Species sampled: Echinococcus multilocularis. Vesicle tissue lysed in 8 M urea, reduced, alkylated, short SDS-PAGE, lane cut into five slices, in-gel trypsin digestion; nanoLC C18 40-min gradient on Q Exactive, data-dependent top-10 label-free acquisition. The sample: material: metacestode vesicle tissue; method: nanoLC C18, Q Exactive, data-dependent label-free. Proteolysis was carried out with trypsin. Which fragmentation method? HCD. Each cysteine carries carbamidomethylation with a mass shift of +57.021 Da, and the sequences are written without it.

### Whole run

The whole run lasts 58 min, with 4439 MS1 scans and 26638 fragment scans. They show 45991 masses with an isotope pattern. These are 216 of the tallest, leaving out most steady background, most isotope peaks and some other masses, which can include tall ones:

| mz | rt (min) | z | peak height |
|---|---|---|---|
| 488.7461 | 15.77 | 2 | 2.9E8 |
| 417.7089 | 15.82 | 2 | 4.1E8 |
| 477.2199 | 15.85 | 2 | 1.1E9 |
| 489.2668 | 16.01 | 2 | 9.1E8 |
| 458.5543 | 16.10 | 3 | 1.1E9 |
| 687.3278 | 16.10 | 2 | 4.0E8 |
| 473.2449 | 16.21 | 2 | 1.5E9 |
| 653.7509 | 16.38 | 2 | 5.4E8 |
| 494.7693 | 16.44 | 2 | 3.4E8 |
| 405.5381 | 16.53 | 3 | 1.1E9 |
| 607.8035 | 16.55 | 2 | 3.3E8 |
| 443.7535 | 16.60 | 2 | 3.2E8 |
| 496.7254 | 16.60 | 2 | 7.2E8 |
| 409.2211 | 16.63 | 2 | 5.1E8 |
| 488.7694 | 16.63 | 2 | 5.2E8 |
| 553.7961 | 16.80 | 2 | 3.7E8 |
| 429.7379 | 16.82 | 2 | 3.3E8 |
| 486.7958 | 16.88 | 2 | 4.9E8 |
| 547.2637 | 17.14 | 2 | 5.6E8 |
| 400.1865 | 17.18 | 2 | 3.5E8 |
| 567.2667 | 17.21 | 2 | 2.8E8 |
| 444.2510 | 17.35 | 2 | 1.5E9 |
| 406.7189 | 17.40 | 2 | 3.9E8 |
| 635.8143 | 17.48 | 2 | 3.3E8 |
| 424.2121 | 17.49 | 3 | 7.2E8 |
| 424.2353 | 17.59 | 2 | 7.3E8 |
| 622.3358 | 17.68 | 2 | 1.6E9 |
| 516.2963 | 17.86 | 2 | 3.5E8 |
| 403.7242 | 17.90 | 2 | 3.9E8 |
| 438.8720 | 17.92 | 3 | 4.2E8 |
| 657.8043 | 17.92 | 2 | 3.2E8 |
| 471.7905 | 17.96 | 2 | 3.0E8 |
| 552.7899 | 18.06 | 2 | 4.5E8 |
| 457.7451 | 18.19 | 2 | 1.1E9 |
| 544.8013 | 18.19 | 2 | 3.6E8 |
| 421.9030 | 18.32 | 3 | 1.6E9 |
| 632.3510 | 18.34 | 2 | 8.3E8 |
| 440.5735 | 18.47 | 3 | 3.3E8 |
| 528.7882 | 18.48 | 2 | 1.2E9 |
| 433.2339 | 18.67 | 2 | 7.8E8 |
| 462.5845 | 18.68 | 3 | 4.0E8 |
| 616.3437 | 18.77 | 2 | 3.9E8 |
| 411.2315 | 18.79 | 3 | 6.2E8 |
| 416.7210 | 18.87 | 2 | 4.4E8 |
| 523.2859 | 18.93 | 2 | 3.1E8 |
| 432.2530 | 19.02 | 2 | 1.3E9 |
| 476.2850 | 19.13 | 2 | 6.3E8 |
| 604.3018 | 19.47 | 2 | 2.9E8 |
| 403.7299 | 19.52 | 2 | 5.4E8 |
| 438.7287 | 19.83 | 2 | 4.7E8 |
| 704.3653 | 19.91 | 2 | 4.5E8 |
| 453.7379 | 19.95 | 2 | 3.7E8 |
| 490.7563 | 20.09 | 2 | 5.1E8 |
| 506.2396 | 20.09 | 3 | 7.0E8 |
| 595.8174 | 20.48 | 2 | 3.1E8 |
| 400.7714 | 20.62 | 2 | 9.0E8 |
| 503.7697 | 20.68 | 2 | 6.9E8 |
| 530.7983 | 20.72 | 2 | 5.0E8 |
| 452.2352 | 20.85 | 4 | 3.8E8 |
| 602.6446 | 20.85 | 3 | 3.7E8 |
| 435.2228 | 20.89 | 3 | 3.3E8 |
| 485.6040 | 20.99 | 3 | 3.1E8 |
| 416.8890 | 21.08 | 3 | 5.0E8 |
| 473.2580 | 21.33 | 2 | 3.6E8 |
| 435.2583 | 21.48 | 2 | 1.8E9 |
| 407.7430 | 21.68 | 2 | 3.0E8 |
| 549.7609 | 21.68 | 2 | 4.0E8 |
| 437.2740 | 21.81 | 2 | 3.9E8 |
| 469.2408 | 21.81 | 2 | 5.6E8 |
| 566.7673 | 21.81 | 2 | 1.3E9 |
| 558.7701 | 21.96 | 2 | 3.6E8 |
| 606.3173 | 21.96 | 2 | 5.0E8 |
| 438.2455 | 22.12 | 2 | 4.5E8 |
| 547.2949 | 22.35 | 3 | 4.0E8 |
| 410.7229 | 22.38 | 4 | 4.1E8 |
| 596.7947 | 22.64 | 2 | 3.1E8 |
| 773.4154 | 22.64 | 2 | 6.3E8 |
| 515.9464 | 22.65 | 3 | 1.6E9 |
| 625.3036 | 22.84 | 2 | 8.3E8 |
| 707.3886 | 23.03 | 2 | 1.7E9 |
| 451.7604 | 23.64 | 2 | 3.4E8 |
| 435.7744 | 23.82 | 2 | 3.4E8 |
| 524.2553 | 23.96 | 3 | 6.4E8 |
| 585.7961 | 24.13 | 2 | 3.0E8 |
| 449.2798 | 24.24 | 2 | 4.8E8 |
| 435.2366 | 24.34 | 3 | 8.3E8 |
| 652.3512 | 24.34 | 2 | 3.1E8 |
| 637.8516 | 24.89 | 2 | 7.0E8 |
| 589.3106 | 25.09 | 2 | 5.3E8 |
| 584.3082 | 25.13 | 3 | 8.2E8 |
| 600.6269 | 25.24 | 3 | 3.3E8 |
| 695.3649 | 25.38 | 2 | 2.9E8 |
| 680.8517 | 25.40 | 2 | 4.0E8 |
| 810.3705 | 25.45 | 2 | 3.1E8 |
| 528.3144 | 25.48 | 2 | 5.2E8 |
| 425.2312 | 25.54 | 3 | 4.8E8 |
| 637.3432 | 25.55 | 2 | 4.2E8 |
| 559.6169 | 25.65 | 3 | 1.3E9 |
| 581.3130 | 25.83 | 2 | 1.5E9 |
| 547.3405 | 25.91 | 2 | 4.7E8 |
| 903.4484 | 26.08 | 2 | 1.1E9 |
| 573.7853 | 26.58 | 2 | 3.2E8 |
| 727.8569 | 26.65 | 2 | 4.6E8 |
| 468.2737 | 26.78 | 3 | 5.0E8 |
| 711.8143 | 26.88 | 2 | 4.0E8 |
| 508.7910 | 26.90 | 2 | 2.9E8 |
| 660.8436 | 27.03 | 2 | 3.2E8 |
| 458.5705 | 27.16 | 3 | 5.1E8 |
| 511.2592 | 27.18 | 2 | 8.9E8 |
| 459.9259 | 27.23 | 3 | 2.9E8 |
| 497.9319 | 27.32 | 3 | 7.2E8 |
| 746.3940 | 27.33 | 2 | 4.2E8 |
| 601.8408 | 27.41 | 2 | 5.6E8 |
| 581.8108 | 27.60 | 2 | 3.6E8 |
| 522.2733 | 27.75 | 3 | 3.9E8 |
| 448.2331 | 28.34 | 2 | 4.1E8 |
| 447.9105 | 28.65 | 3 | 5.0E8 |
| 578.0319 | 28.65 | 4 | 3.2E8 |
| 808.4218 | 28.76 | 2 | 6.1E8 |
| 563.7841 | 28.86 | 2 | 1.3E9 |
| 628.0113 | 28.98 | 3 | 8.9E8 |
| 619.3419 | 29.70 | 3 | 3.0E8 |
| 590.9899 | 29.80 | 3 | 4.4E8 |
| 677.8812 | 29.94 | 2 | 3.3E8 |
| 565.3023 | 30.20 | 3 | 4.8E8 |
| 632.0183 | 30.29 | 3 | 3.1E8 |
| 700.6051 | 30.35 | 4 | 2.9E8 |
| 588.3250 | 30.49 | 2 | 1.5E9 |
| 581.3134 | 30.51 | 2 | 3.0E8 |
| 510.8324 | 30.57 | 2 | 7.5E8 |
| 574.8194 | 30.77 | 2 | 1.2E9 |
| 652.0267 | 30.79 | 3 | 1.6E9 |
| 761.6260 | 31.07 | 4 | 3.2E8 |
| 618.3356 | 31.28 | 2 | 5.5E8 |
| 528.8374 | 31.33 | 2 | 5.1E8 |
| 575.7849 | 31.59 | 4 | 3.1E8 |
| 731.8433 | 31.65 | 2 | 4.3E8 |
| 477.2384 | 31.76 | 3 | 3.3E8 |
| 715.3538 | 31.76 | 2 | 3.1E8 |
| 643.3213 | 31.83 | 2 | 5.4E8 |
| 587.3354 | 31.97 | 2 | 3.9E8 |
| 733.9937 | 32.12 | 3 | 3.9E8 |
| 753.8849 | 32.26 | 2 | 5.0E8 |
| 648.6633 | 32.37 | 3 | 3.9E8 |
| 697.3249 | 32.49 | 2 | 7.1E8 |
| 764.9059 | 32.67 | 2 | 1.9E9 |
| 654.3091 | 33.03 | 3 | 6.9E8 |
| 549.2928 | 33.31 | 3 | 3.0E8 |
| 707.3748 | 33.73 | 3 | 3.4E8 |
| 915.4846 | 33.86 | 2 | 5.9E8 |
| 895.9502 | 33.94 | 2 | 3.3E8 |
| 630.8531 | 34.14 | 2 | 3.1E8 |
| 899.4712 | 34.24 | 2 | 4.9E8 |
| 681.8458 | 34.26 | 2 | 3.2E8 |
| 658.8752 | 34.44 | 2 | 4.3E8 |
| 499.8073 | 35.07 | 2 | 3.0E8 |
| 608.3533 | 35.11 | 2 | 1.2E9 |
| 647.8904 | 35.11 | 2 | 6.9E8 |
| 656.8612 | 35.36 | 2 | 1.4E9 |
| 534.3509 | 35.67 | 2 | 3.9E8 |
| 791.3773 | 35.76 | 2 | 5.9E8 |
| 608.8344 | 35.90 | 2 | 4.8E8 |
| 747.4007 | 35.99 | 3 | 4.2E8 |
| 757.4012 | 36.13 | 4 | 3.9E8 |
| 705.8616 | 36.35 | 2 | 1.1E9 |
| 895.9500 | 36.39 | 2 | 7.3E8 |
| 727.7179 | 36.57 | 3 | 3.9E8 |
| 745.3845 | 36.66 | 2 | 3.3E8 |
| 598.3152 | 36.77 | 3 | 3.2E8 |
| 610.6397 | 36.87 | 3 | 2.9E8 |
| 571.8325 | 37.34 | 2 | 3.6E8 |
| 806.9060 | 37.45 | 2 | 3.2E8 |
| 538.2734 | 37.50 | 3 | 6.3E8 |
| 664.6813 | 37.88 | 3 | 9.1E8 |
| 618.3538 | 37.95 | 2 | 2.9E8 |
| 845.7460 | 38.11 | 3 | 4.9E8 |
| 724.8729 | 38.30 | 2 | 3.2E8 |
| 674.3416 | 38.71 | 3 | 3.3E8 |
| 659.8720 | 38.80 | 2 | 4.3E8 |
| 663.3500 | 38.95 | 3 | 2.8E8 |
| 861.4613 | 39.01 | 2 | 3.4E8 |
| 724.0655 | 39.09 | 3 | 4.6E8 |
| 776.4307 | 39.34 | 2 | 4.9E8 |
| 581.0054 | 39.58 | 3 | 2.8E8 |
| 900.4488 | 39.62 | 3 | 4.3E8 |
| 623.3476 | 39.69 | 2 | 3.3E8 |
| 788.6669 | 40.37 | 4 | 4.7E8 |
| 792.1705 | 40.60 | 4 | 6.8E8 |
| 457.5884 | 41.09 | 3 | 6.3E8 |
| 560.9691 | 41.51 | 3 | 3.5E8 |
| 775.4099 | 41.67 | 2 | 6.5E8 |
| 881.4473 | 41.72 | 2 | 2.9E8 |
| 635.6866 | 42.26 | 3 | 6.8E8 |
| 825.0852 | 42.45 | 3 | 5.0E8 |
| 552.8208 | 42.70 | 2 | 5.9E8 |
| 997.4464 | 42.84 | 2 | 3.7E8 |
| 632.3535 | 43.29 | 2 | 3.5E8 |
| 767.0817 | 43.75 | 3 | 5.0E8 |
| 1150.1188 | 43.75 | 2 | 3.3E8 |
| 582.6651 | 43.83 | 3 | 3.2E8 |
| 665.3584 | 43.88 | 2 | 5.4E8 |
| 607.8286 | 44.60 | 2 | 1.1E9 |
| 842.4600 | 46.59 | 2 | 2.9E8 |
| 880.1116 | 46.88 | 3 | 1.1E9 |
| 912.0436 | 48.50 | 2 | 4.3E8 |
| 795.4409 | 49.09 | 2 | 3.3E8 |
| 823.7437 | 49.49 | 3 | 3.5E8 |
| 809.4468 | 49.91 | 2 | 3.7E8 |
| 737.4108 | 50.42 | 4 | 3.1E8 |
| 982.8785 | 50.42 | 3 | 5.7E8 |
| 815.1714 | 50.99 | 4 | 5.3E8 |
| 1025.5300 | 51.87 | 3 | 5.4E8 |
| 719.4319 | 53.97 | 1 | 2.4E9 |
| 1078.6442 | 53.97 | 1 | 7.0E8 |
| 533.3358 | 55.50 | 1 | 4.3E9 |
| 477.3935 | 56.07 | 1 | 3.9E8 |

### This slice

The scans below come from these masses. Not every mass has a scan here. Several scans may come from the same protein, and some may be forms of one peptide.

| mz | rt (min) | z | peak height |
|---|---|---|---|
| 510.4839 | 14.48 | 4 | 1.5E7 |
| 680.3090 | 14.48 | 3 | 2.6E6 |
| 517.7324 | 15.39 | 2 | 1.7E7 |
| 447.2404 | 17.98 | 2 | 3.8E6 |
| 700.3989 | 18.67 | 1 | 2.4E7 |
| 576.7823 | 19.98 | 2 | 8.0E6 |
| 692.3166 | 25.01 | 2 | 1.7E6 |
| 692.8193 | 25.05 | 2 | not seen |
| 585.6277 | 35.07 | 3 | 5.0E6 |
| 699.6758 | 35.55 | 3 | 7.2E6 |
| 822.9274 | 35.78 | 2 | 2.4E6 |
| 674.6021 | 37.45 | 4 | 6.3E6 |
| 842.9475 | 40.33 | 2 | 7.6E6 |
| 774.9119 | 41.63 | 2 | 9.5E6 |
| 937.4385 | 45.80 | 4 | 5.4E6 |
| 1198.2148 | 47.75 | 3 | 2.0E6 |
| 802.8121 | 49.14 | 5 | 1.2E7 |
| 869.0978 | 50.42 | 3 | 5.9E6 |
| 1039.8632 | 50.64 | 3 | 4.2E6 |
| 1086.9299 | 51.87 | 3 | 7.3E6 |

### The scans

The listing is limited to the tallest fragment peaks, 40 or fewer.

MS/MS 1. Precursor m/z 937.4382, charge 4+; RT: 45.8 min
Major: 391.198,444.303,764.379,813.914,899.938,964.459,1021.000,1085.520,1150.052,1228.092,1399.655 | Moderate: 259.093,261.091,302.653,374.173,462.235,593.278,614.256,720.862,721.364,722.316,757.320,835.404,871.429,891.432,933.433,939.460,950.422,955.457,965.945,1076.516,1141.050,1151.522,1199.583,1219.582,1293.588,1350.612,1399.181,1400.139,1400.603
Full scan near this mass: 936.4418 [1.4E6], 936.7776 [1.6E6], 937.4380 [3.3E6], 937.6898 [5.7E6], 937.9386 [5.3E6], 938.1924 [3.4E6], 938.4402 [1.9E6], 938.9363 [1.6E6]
Peak identities: [(259.09, "int(EE)"), (261.09, "int(ME)"), (374.17, "b3-NH3"), (391.20, "b3"), (444.30, "y3"), (462.24, "b4"), (593.28, "b5"), (720.86, "y13++"), (721.36, "y13++ 13C"), (722.32, "b6"), (764.38, "y14++"), (813.91, "y15++"), (835.40, "b7"), (871.43, "y16++"), (891.43, "y17-NH3++"), (899.94, "y17++"), (950.42, "b8"), (955.46, "y18-H2O++"), (964.46, "y18++"), (1021.00, "y19++"), (1076.52, "y20-H2O++"), (1085.52, "y20++"), (1141.05, "y21-H2O++"), (1150.05, "y21++"), (1199.58, "y22++"), (1219.58, "y23-NH3++"), (1228.09, "y23++")]
What it could be:
- NLYAMEIDPNMGVEELEGDVSGVEEATHSADLRR (almost certain, 99%)

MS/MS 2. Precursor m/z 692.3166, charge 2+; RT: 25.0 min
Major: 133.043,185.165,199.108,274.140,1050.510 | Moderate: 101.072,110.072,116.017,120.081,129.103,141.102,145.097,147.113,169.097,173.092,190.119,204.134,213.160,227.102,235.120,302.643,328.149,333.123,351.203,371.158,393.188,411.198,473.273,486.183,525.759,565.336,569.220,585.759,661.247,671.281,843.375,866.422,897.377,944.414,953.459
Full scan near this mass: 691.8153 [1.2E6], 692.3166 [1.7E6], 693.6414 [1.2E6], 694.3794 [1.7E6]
Peak identities: [(120.08, "immonium F"), (129.10, "y1-H2O"), (133.04, "immonium C(cam)"), (145.10, "a2"), (147.11, "y1"), (173.09, "b2"), (204.13, "y2"), (333.12, "b3"), (351.20, "y3"), (371.16, "int(PSGE)"), (486.18, "int(PSGED)"), (525.76, "y10++"), (565.34, "y5"), (866.42, "y8"), (953.46, "y9"), (1050.51, "y10")]
What it could be:
- TACPSGEDTIFGK as its M+1 isotope (highly likely, 90%)

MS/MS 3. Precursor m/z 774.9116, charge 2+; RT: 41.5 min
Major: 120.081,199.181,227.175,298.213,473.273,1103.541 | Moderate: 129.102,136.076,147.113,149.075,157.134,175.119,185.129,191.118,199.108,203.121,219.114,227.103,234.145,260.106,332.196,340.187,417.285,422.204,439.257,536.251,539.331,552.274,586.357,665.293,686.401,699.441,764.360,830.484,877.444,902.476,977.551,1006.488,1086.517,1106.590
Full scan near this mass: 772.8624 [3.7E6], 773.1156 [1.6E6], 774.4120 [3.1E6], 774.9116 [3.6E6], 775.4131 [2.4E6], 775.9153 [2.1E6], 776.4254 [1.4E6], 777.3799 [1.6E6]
Peak identities: [(120.08, "immonium F"), (129.10, "y1-H2O"), (147.11, "y1"), (157.13, "int(LA-CO)"), (185.13, "int(LA)"), (191.12, "int(AF-CO)"), (199.11, "int(PE-CO)"), (199.18, "a2"), (219.11, "int(AF)"), (227.10, "int(PE)"), (227.18, "b2"), (234.15, "y2"), (298.21, "b3"), (332.20, "int(LAF)"), (340.19, "int(PEL)"), (422.20, "y4"), (439.26, "int(PELV)"), (536.25, "y5"), (552.27, "y10++"), (665.29, "y6"), (764.36, "y7"), (877.44, "y8"), (1006.49, "y9"), (1086.52, "y10-NH3"), (1103.54, "y10")]
What it could be:
- LLAFPELVENGMSK as its M+1 isotope (almost certain, 99%)

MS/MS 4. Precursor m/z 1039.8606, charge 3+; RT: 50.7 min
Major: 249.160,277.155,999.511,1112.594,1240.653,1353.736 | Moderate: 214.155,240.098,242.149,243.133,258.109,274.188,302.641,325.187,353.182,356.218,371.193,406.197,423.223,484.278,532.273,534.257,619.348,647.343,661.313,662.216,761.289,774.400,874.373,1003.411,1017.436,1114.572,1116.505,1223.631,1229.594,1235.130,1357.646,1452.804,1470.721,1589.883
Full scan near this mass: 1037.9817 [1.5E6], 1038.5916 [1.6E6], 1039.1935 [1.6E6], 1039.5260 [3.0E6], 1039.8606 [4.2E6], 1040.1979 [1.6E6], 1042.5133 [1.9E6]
Peak identities: [(214.16, "int(QI-CO)"), (240.10, "int(EQ-H2O)"), (242.15, "int(QI)"), (243.13, "int(LE)"), (249.16, "a2"), (258.11, "int(EQ)"), (274.19, "y2"), (277.16, "b2"), (353.18, "int(LEQ-H2O)"), (356.22, "int(ILE)"), (371.19, "int(LEQ)"), (406.20, "b3"), (484.28, "int(LEQI)"), (532.27, "y4"), (534.26, "b4"), (619.35, "a5"), (647.34, "b5"), (661.31, "y5"), (774.40, "y6"), (999.51, "y8"), (1112.59, "y9"), (1223.63, "y10-NH3"), (1235.13, "y20++"), (1240.65, "y10"), (1353.74, "y11"), (1452.80, "y12")]
What it could be:
- YLEQILELYDDMHVIQLPQLEEEVR as its M+2 isotope (almost certain, 99%)

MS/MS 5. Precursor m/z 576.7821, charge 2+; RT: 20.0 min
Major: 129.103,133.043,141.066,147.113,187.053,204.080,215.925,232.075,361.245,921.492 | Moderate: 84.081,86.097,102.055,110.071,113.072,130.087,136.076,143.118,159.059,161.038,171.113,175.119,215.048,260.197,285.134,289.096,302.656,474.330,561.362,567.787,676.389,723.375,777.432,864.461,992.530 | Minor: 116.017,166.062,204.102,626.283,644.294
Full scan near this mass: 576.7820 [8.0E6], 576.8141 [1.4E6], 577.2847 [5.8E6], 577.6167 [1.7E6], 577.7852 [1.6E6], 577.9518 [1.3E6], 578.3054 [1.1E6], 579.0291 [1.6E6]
Peak identities: [(84.08, "immonium K-NH3"), (86.10, "immonium L/I"), (129.10, "y1-H2O"), (130.09, "y1-NH3"), (133.04, "a1"), (147.11, "y1"), (204.08, "a2"), (232.08, "b2"), (260.20, "y2"), (289.10, "b3"), (361.25, "y3"), (474.33, "y4"), (561.36, "y5"), (676.39, "y6"), (777.43, "y7"), (864.46, "y8"), (921.49, "y9"), (992.53, "y10")]
What it could be:
- CAGSTDSITLK (almost certain, 99%)

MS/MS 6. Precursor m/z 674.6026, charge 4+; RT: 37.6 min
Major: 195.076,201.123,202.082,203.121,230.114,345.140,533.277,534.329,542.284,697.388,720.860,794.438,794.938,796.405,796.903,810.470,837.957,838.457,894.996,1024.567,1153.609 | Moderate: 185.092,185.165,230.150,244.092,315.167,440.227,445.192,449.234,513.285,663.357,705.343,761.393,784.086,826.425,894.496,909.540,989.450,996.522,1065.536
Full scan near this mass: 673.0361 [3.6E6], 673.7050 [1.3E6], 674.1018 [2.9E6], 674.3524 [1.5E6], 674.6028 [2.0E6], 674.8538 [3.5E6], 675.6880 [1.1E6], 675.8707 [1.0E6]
Peak identities: -
What it could be: unidentified

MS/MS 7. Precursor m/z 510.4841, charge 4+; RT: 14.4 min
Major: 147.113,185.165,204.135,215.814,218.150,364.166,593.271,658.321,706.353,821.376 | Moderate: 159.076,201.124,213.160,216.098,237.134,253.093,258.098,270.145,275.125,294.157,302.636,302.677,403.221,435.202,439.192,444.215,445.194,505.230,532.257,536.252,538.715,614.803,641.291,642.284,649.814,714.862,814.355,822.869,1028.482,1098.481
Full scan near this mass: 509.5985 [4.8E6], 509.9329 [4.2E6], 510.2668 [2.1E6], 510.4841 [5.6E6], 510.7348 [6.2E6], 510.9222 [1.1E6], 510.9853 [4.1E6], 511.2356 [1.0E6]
Peak identities: [(147.11, "y1"), (159.08, "b2"), (204.14, "y2"), (294.16, "int(GVH)"), (364.17, "y3"), (435.20, "y4"), (445.19, "b12+++"), (532.26, "b5"), (536.25, "y5"), (593.27, "y6"), (706.35, "y7"), (814.36, "y15-NH3++"), (821.38, "y8"), (822.87, "y15++")]
What it could be:
- TGVHHYNGTNHDLGTACGK (almost certain, 99%)

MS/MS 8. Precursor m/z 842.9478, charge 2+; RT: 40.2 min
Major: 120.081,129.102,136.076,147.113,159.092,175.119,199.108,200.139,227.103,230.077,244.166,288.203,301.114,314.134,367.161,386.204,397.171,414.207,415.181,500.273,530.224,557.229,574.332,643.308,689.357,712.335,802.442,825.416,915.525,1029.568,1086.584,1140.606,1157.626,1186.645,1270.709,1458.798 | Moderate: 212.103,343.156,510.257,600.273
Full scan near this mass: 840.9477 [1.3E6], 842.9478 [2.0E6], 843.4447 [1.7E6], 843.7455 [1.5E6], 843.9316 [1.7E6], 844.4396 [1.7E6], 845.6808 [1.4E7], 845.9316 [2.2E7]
Peak identities: [(175.12, "y1"), (199.11, "a2"), (227.10, "b2"), (288.20, "y2"), (314.13, "b3"), (397.17, "b4-H2O"), (415.18, "b4"), (510.26, "b5-H2O"), (574.33, "y5"), (689.36, "y6"), (802.44, "y7"), (915.53, "y8"), (1029.57, "y9"), (1140.61, "y10-NH3"), (1157.63, "y10"), (1270.71, "y11"), (1458.80, "y13")]
What it could be:
- PESTIQNLLDQASLR (almost certain, 99%)

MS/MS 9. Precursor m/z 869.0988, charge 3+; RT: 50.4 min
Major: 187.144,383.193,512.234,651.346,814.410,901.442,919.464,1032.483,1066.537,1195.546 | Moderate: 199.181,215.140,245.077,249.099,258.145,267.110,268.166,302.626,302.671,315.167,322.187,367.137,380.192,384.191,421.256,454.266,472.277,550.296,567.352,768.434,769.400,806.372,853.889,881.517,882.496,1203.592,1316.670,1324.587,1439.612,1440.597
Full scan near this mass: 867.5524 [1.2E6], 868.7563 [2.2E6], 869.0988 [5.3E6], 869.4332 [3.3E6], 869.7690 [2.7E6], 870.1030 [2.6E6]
Peak identities: [(187.14, "a2"), (215.14, "b2"), (245.08, "int(DE)"), (258.15, "int(TGV)"), (268.17, "int(IPG)"), (315.17, "int(LNS)"), (322.19, "y2"), (383.19, "int(PGID)"), (421.26, "y3"), (454.27, "b5-H2O"), (472.28, "b5"), (512.23, "int(PGIDE)"), (550.30, "y4"), (567.35, "b6-H2O"), (651.35, "y5"), (814.41, "y6"), (853.89, "y14++"), (881.52, "b9-H2O"), (882.50, "b9-NH3"), (901.44, "y7"), (1032.48, "y8"), (1195.55, "y9"), (1324.59, "y10"), (1439.61, "y11")]
What it could be:
- TLTGVLNSIPGIDEYMSYTEVFR (almost certain, 99%)

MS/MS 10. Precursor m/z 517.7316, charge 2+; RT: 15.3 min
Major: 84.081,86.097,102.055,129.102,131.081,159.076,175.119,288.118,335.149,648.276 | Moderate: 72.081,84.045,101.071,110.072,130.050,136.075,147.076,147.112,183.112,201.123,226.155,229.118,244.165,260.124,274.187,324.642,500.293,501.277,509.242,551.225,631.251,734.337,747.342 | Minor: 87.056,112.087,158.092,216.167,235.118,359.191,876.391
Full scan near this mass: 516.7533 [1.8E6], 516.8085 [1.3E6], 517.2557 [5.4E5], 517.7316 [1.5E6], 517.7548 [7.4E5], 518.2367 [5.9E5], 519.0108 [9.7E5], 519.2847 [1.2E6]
Peak identities: [(72.08, "immonium V"), (84.05, "immonium E-H2O"), (102.06, "immonium E"), (112.09, "immonium R-NH3"), (131.08, "a2"), (158.09, "y1-NH3"), (159.08, "b2"), (175.12, "y1"), (201.12, "int(EV-CO)"), (229.12, "int(EV)"), (260.12, "a3"), (288.12, "b3"), (324.64, "y5++"), (335.15, "y2"), (551.23, "y4"), (631.25, "y5-NH3"), (648.28, "y5"), (747.34, "y6"), (876.39, "y7")]
What it could be:
- SAEVPTDCR (almost certain, 99%)

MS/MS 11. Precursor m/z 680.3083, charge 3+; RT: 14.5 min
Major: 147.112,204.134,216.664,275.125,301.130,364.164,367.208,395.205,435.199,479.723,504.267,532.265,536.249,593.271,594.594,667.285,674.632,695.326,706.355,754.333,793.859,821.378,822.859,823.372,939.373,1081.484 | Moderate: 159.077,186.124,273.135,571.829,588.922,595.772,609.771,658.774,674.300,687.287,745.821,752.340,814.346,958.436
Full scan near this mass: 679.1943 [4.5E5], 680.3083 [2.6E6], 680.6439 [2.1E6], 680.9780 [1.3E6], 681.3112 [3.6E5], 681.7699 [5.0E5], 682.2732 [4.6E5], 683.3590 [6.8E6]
The same neutral mass as scan 7, in a different charge state and at about the same time. Recurring here: scan 7's y2, y3, y4, y5, y6, y7, y8 and y15++.
Peak identities: [(147.11, "y1"), (159.08, "b2"), (186.12, "y2-H2O"), (204.13, "y2"), (273.14, "int(HY-CO)"), (275.13, "int(HH)"), (301.13, "int(HY)"), (364.16, "y3"), (367.21, "a4"), (395.21, "b4"), (435.20, "y4"), (479.72, "y9++"), (504.27, "a5"), (532.27, "b5"), (536.25, "y5"), (593.27, "y6"), (594.59, "y16+++"), (609.77, "b11++"), (658.77, "b12-NH3++"), (667.29, "b12++"), (674.30, "precursor-H2O+++"), (674.63, "precursor-NH3+++"), (695.33, "b6"), (706.36, "y7"), (745.82, "y14-NH3++"), (752.34, "b14++"), (754.33, "y14++"), (793.86, "b15-H2O++"), (814.35, "y15-NH3++"), (821.38, "y8"), (822.86, "y15++"), (958.44, "y9"), (1081.48, "b10")]
What it could be:
- TGVHHYNGTNHDLGTACGK (almost certain, 99%)

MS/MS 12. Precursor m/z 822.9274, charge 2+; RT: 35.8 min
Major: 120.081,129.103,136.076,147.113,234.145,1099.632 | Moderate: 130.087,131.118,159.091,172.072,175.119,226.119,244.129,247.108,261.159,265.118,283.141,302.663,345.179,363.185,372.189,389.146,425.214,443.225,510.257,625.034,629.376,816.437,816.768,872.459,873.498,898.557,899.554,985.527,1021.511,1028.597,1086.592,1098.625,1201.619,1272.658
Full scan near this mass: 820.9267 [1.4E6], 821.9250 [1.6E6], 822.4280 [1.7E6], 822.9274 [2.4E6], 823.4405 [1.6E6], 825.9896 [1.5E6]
Peak identities: [(120.08, "immonium F"), (129.10, "y1-H2O"), (130.09, "y1-NH3"), (147.11, "y1"), (234.15, "y2"), (345.18, "y3-H2O"), (363.19, "y3"), (372.19, "b4"), (425.21, "b5-H2O"), (443.23, "b5"), (510.26, "y4")]
What it could be:
- AGDKADTITFLFESK as its M+2 isotope (highly likely, 90%)

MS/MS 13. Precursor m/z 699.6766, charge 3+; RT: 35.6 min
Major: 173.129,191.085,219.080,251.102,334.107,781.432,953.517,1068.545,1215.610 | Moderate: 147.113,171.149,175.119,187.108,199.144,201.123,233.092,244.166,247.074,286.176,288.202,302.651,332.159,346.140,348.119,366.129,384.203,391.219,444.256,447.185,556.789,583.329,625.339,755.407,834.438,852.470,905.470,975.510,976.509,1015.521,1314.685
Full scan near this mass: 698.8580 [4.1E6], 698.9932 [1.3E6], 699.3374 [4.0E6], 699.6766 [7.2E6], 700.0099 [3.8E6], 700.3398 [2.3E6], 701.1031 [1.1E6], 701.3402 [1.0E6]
Peak identities: [(171.15, "int(VV-CO)"), (175.12, "y1"), (187.11, "int(SV)"), (191.09, "a2"), (199.14, "int(VV)"), (219.08, "b2"), (233.09, "int(YS-H2O)"), (247.07, "int(MD)"), (251.10, "int(YS)"), (286.18, "int(SVV)"), (288.20, "y2"), (334.11, "b3"), (348.12, "int(DYS-H2O)"), (366.13, "int(DYS)"), (391.22, "y7++"), (583.33, "y5"), (781.43, "y7"), (852.47, "y8"), (953.52, "y9"), (1068.55, "y10"), (1215.61, "y11"), (1314.69, "y12")]
What it could be:
- SMDYSVVVFDTAPTGHTLR as its M+1 isotope (almost certain, 99%)

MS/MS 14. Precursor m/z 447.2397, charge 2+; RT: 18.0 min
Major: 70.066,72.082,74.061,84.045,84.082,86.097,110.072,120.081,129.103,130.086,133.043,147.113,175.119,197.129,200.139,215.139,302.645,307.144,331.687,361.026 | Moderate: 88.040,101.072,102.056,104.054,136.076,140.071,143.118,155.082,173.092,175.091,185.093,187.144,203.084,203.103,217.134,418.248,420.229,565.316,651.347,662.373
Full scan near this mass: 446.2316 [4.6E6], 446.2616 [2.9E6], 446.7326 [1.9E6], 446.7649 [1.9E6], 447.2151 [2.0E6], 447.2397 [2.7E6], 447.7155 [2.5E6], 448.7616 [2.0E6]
Peak identities: [(74.06, "immonium T"), (84.05, "immonium E-H2O"), (84.08, "immonium K-NH3"), (86.10, "immonium L/I"), (101.07, "immonium Q"), (102.06, "a1"), (120.08, "immonium F"), (129.10, "y1-H2O"), (130.09, "y1-NH3"), (147.11, "y1"), (215.14, "a2"), (651.35, "y5")]
What it could be:
- EITQQFK (about even, 40%)

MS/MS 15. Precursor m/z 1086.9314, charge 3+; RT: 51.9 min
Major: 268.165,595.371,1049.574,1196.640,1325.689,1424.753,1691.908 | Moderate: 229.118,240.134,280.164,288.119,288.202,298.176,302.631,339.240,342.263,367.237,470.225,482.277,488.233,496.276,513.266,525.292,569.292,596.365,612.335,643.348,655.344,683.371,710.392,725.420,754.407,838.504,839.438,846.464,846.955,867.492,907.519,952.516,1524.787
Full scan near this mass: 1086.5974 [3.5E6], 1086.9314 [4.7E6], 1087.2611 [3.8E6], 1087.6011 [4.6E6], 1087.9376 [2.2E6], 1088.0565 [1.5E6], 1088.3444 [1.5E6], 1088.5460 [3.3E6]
Peak identities: [(229.12, "int(VE)"), (240.13, "b3"), (268.17, "int(VPA)"), (280.16, "int(PLS-H2O)"), (288.12, "int(TAD)"), (288.20, "y2"), (298.18, "int(PLS)"), (482.28, "y4"), (496.28, "int(PAVVE)"), (513.27, "int(PLSSQ)"), (525.29, "y9++"), (595.37, "y5"), (612.34, "int(PLSSQV)"), (643.35, "int(PAVVEF)"), (655.34, "b7"), (710.39, "y6"), (754.41, "b8"), (839.44, "y7"), (846.46, "y15++"), (867.49, "b9"), (952.52, "y8"), (1049.57, "y9"), (1196.64, "y10"), (1325.69, "y11"), (1424.75, "y12"), (1691.91, "y15")]
What it could be:
- AAPLSSQVILSLTADVPAVVEFPIEDLGHIR as its M+1 isotope (almost certain, 99%)

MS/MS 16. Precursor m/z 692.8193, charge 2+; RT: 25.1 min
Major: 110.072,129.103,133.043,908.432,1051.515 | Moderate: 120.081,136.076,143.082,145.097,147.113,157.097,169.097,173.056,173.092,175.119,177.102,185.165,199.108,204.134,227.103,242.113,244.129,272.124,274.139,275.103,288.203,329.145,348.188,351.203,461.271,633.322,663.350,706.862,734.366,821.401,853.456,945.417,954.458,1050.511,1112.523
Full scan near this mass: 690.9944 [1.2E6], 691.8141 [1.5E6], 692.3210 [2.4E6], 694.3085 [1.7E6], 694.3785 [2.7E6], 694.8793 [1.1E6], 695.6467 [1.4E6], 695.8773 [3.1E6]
Peak identities: [(120.08, "immonium F"), (129.10, "y1-H2O"), (147.11, "y1"), (173.06, "b2"), (204.13, "y2"), (244.13, "a3"), (272.12, "b3"), (274.14, "y3-NH3"), (329.15, "b4"), (348.19, "y4"), (461.27, "y5"), (633.32, "y7"), (734.37, "y8"), (821.40, "y9"), (908.43, "y10"), (1112.52, "y12")]
What it could be:
- DGVGFSSTGDLGSGK as its M+1 isotope (highly likely, 90%)

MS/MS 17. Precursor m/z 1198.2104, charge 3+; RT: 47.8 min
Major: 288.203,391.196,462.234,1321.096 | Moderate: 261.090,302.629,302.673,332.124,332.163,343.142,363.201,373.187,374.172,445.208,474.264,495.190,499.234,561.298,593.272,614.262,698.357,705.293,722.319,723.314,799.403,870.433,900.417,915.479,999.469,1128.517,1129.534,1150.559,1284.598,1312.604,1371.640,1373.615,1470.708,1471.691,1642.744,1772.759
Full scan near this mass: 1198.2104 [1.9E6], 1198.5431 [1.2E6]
Peak identities: [(261.09, "int(ME)"), (288.20, "y2"), (332.12, "int(AME)"), (343.14, "int(PNM)"), (363.20, "a3"), (373.19, "b3-H2O"), (374.17, "b3-NH3"), (391.20, "b3"), (445.21, "b4-NH3"), (462.23, "b4"), (474.26, "y4"), (495.19, "int(YAME)"), (499.23, "int(PNMGV)"), (561.30, "y5"), (593.27, "b5"), (698.36, "y6"), (705.29, "b6-NH3"), (722.32, "b6"), (799.40, "y7"), (870.43, "y8"), (999.47, "y9"), (1128.52, "y10"), (1284.60, "y12"), (1312.60, "y25-NH3++"), (1321.10, "y25++"), (1371.64, "y13"), (1470.71, "y14"), (1642.74, "y16")]
What it could be:
- NLYAMEIDPNMGVEELEGDVSGVEEATHSADLR as its M+2 isotope (highly likely, 85%)
- NLYAMEIDPN[Deamidated]MGVEELEGDVSGVEEATHSADLR as its M+1 isotope (less likely, 10%)

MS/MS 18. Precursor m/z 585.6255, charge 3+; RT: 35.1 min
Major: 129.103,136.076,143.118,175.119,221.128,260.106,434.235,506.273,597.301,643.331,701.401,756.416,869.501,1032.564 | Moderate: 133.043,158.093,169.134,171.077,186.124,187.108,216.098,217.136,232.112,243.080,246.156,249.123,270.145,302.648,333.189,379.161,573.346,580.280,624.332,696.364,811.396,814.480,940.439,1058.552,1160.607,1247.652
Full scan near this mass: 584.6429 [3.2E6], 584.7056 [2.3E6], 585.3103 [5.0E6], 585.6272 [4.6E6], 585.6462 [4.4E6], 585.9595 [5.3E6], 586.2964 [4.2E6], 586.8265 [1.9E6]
Peak identities: [(133.04, "immonium C(cam)"), (136.08, "immonium Y"), (158.09, "y1-NH3"), (175.12, "y1"), (216.10, "int(SQ)"), (221.13, "int(TF-CO)"), (232.11, "a2"), (246.16, "y2"), (249.12, "int(TF)"), (260.11, "b2"), (379.16, "int(SQY)"), (506.27, "y4"), (624.33, "y10++"), (643.33, "y5"), (756.42, "y6"), (869.50, "y7"), (1032.56, "y8"), (1247.65, "y10")]
What it could be:
- VCTFSQYLLHPYAR (almost certain, 99%)

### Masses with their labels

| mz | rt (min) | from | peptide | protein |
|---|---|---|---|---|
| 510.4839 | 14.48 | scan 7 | TGVHHYNGTNHDLGTACGK | Large ribosomal subunit protein eL30 (A0A068Y8I1) |
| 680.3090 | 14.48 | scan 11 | TGVHHYNGTNHDLGTACGK | Large ribosomal subunit protein eL30 (A0A068Y8I1) |
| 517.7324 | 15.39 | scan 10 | SAEVPTDCR | ATPase ASNA1 homolog (A0A087W236) |
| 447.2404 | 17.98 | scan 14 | EITQQFK (only a guess) | ATPase ASNA1 homolog (A0A087W236), if the peptide is right |
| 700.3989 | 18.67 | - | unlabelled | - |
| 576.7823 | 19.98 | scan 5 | CAGSTDSITLK | DNA sliding clamp PCNA (A0A087W0L0) |
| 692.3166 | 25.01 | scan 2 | TACPSGEDTIFGK as its M+1 isotope | - |
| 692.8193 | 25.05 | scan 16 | DGVGFSSTGDLGSGK as its M+1 isotope | DNA sliding clamp PCNA (A0A087W0L0) |
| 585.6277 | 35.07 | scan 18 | VCTFSQYLLHPYAR | ATPase ASNA1 homolog (A0A087W236) |
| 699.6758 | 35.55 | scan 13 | SMDYSVVVFDTAPTGHTLR as its M+1 isotope | ATPase ASNA1 homolog (A0A087W236) |
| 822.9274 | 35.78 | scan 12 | AGDKADTITFLFESK as its M+2 isotope | DNA sliding clamp PCNA (A0A087W0L0) |
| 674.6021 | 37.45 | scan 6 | unlabelled | - |
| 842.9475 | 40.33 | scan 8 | PESTIQNLLDQASLR | ATPase ASNA1 homolog (A0A087W236) |
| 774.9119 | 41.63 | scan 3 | LLAFPELVENGMSK as its M+1 isotope | ATPase ASNA1 homolog (A0A087W236) |
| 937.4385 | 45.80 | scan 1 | NLYAMEIDPNMGVEELEGDVSGVEEATHSADLRR | ATPase ASNA1 homolog (A0A087W236) |
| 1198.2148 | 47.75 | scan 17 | NLYAMEIDPNMGVEELEGDVSGVEEATHSADLR as its M+2 isotope | ATPase ASNA1 homolog (A0A087W236) |
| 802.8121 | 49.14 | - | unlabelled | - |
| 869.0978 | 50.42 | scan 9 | TLTGVLNSIPGIDEYMSYTEVFR | ATPase ASNA1 homolog (A0A087W236) |
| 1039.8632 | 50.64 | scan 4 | YLEQILELYDDMHVIQLPQLEEEVR as its M+2 isotope | ATPase ASNA1 homolog (A0A087W236) |
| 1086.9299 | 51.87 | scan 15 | AAPLSSQVILSLTADVPAVVEFPIEDLGHIR as its M+1 isotope | DNA sliding clamp PCNA (A0A087W0L0) |

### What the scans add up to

- Scans 1, 3, 4, 8, 9, 10, 13, 17 and 18: 9 peptides of ATPase ASNA1 homolog (EmuJ_000247000, A0A087W236). These scans cover residues 2-16, 77-133, 137-169, 283-291, 303-327 and 332-345 of its 352 residues. Scan 14 may belong here too.
- Scans 5, 12, 15 and 16: 4 peptides of DNA sliding clamp PCNA (EmuJ_000183500, A0A087W0L0). These scans cover residues 81-106, 165-179 and 218-248 of its 260 residues.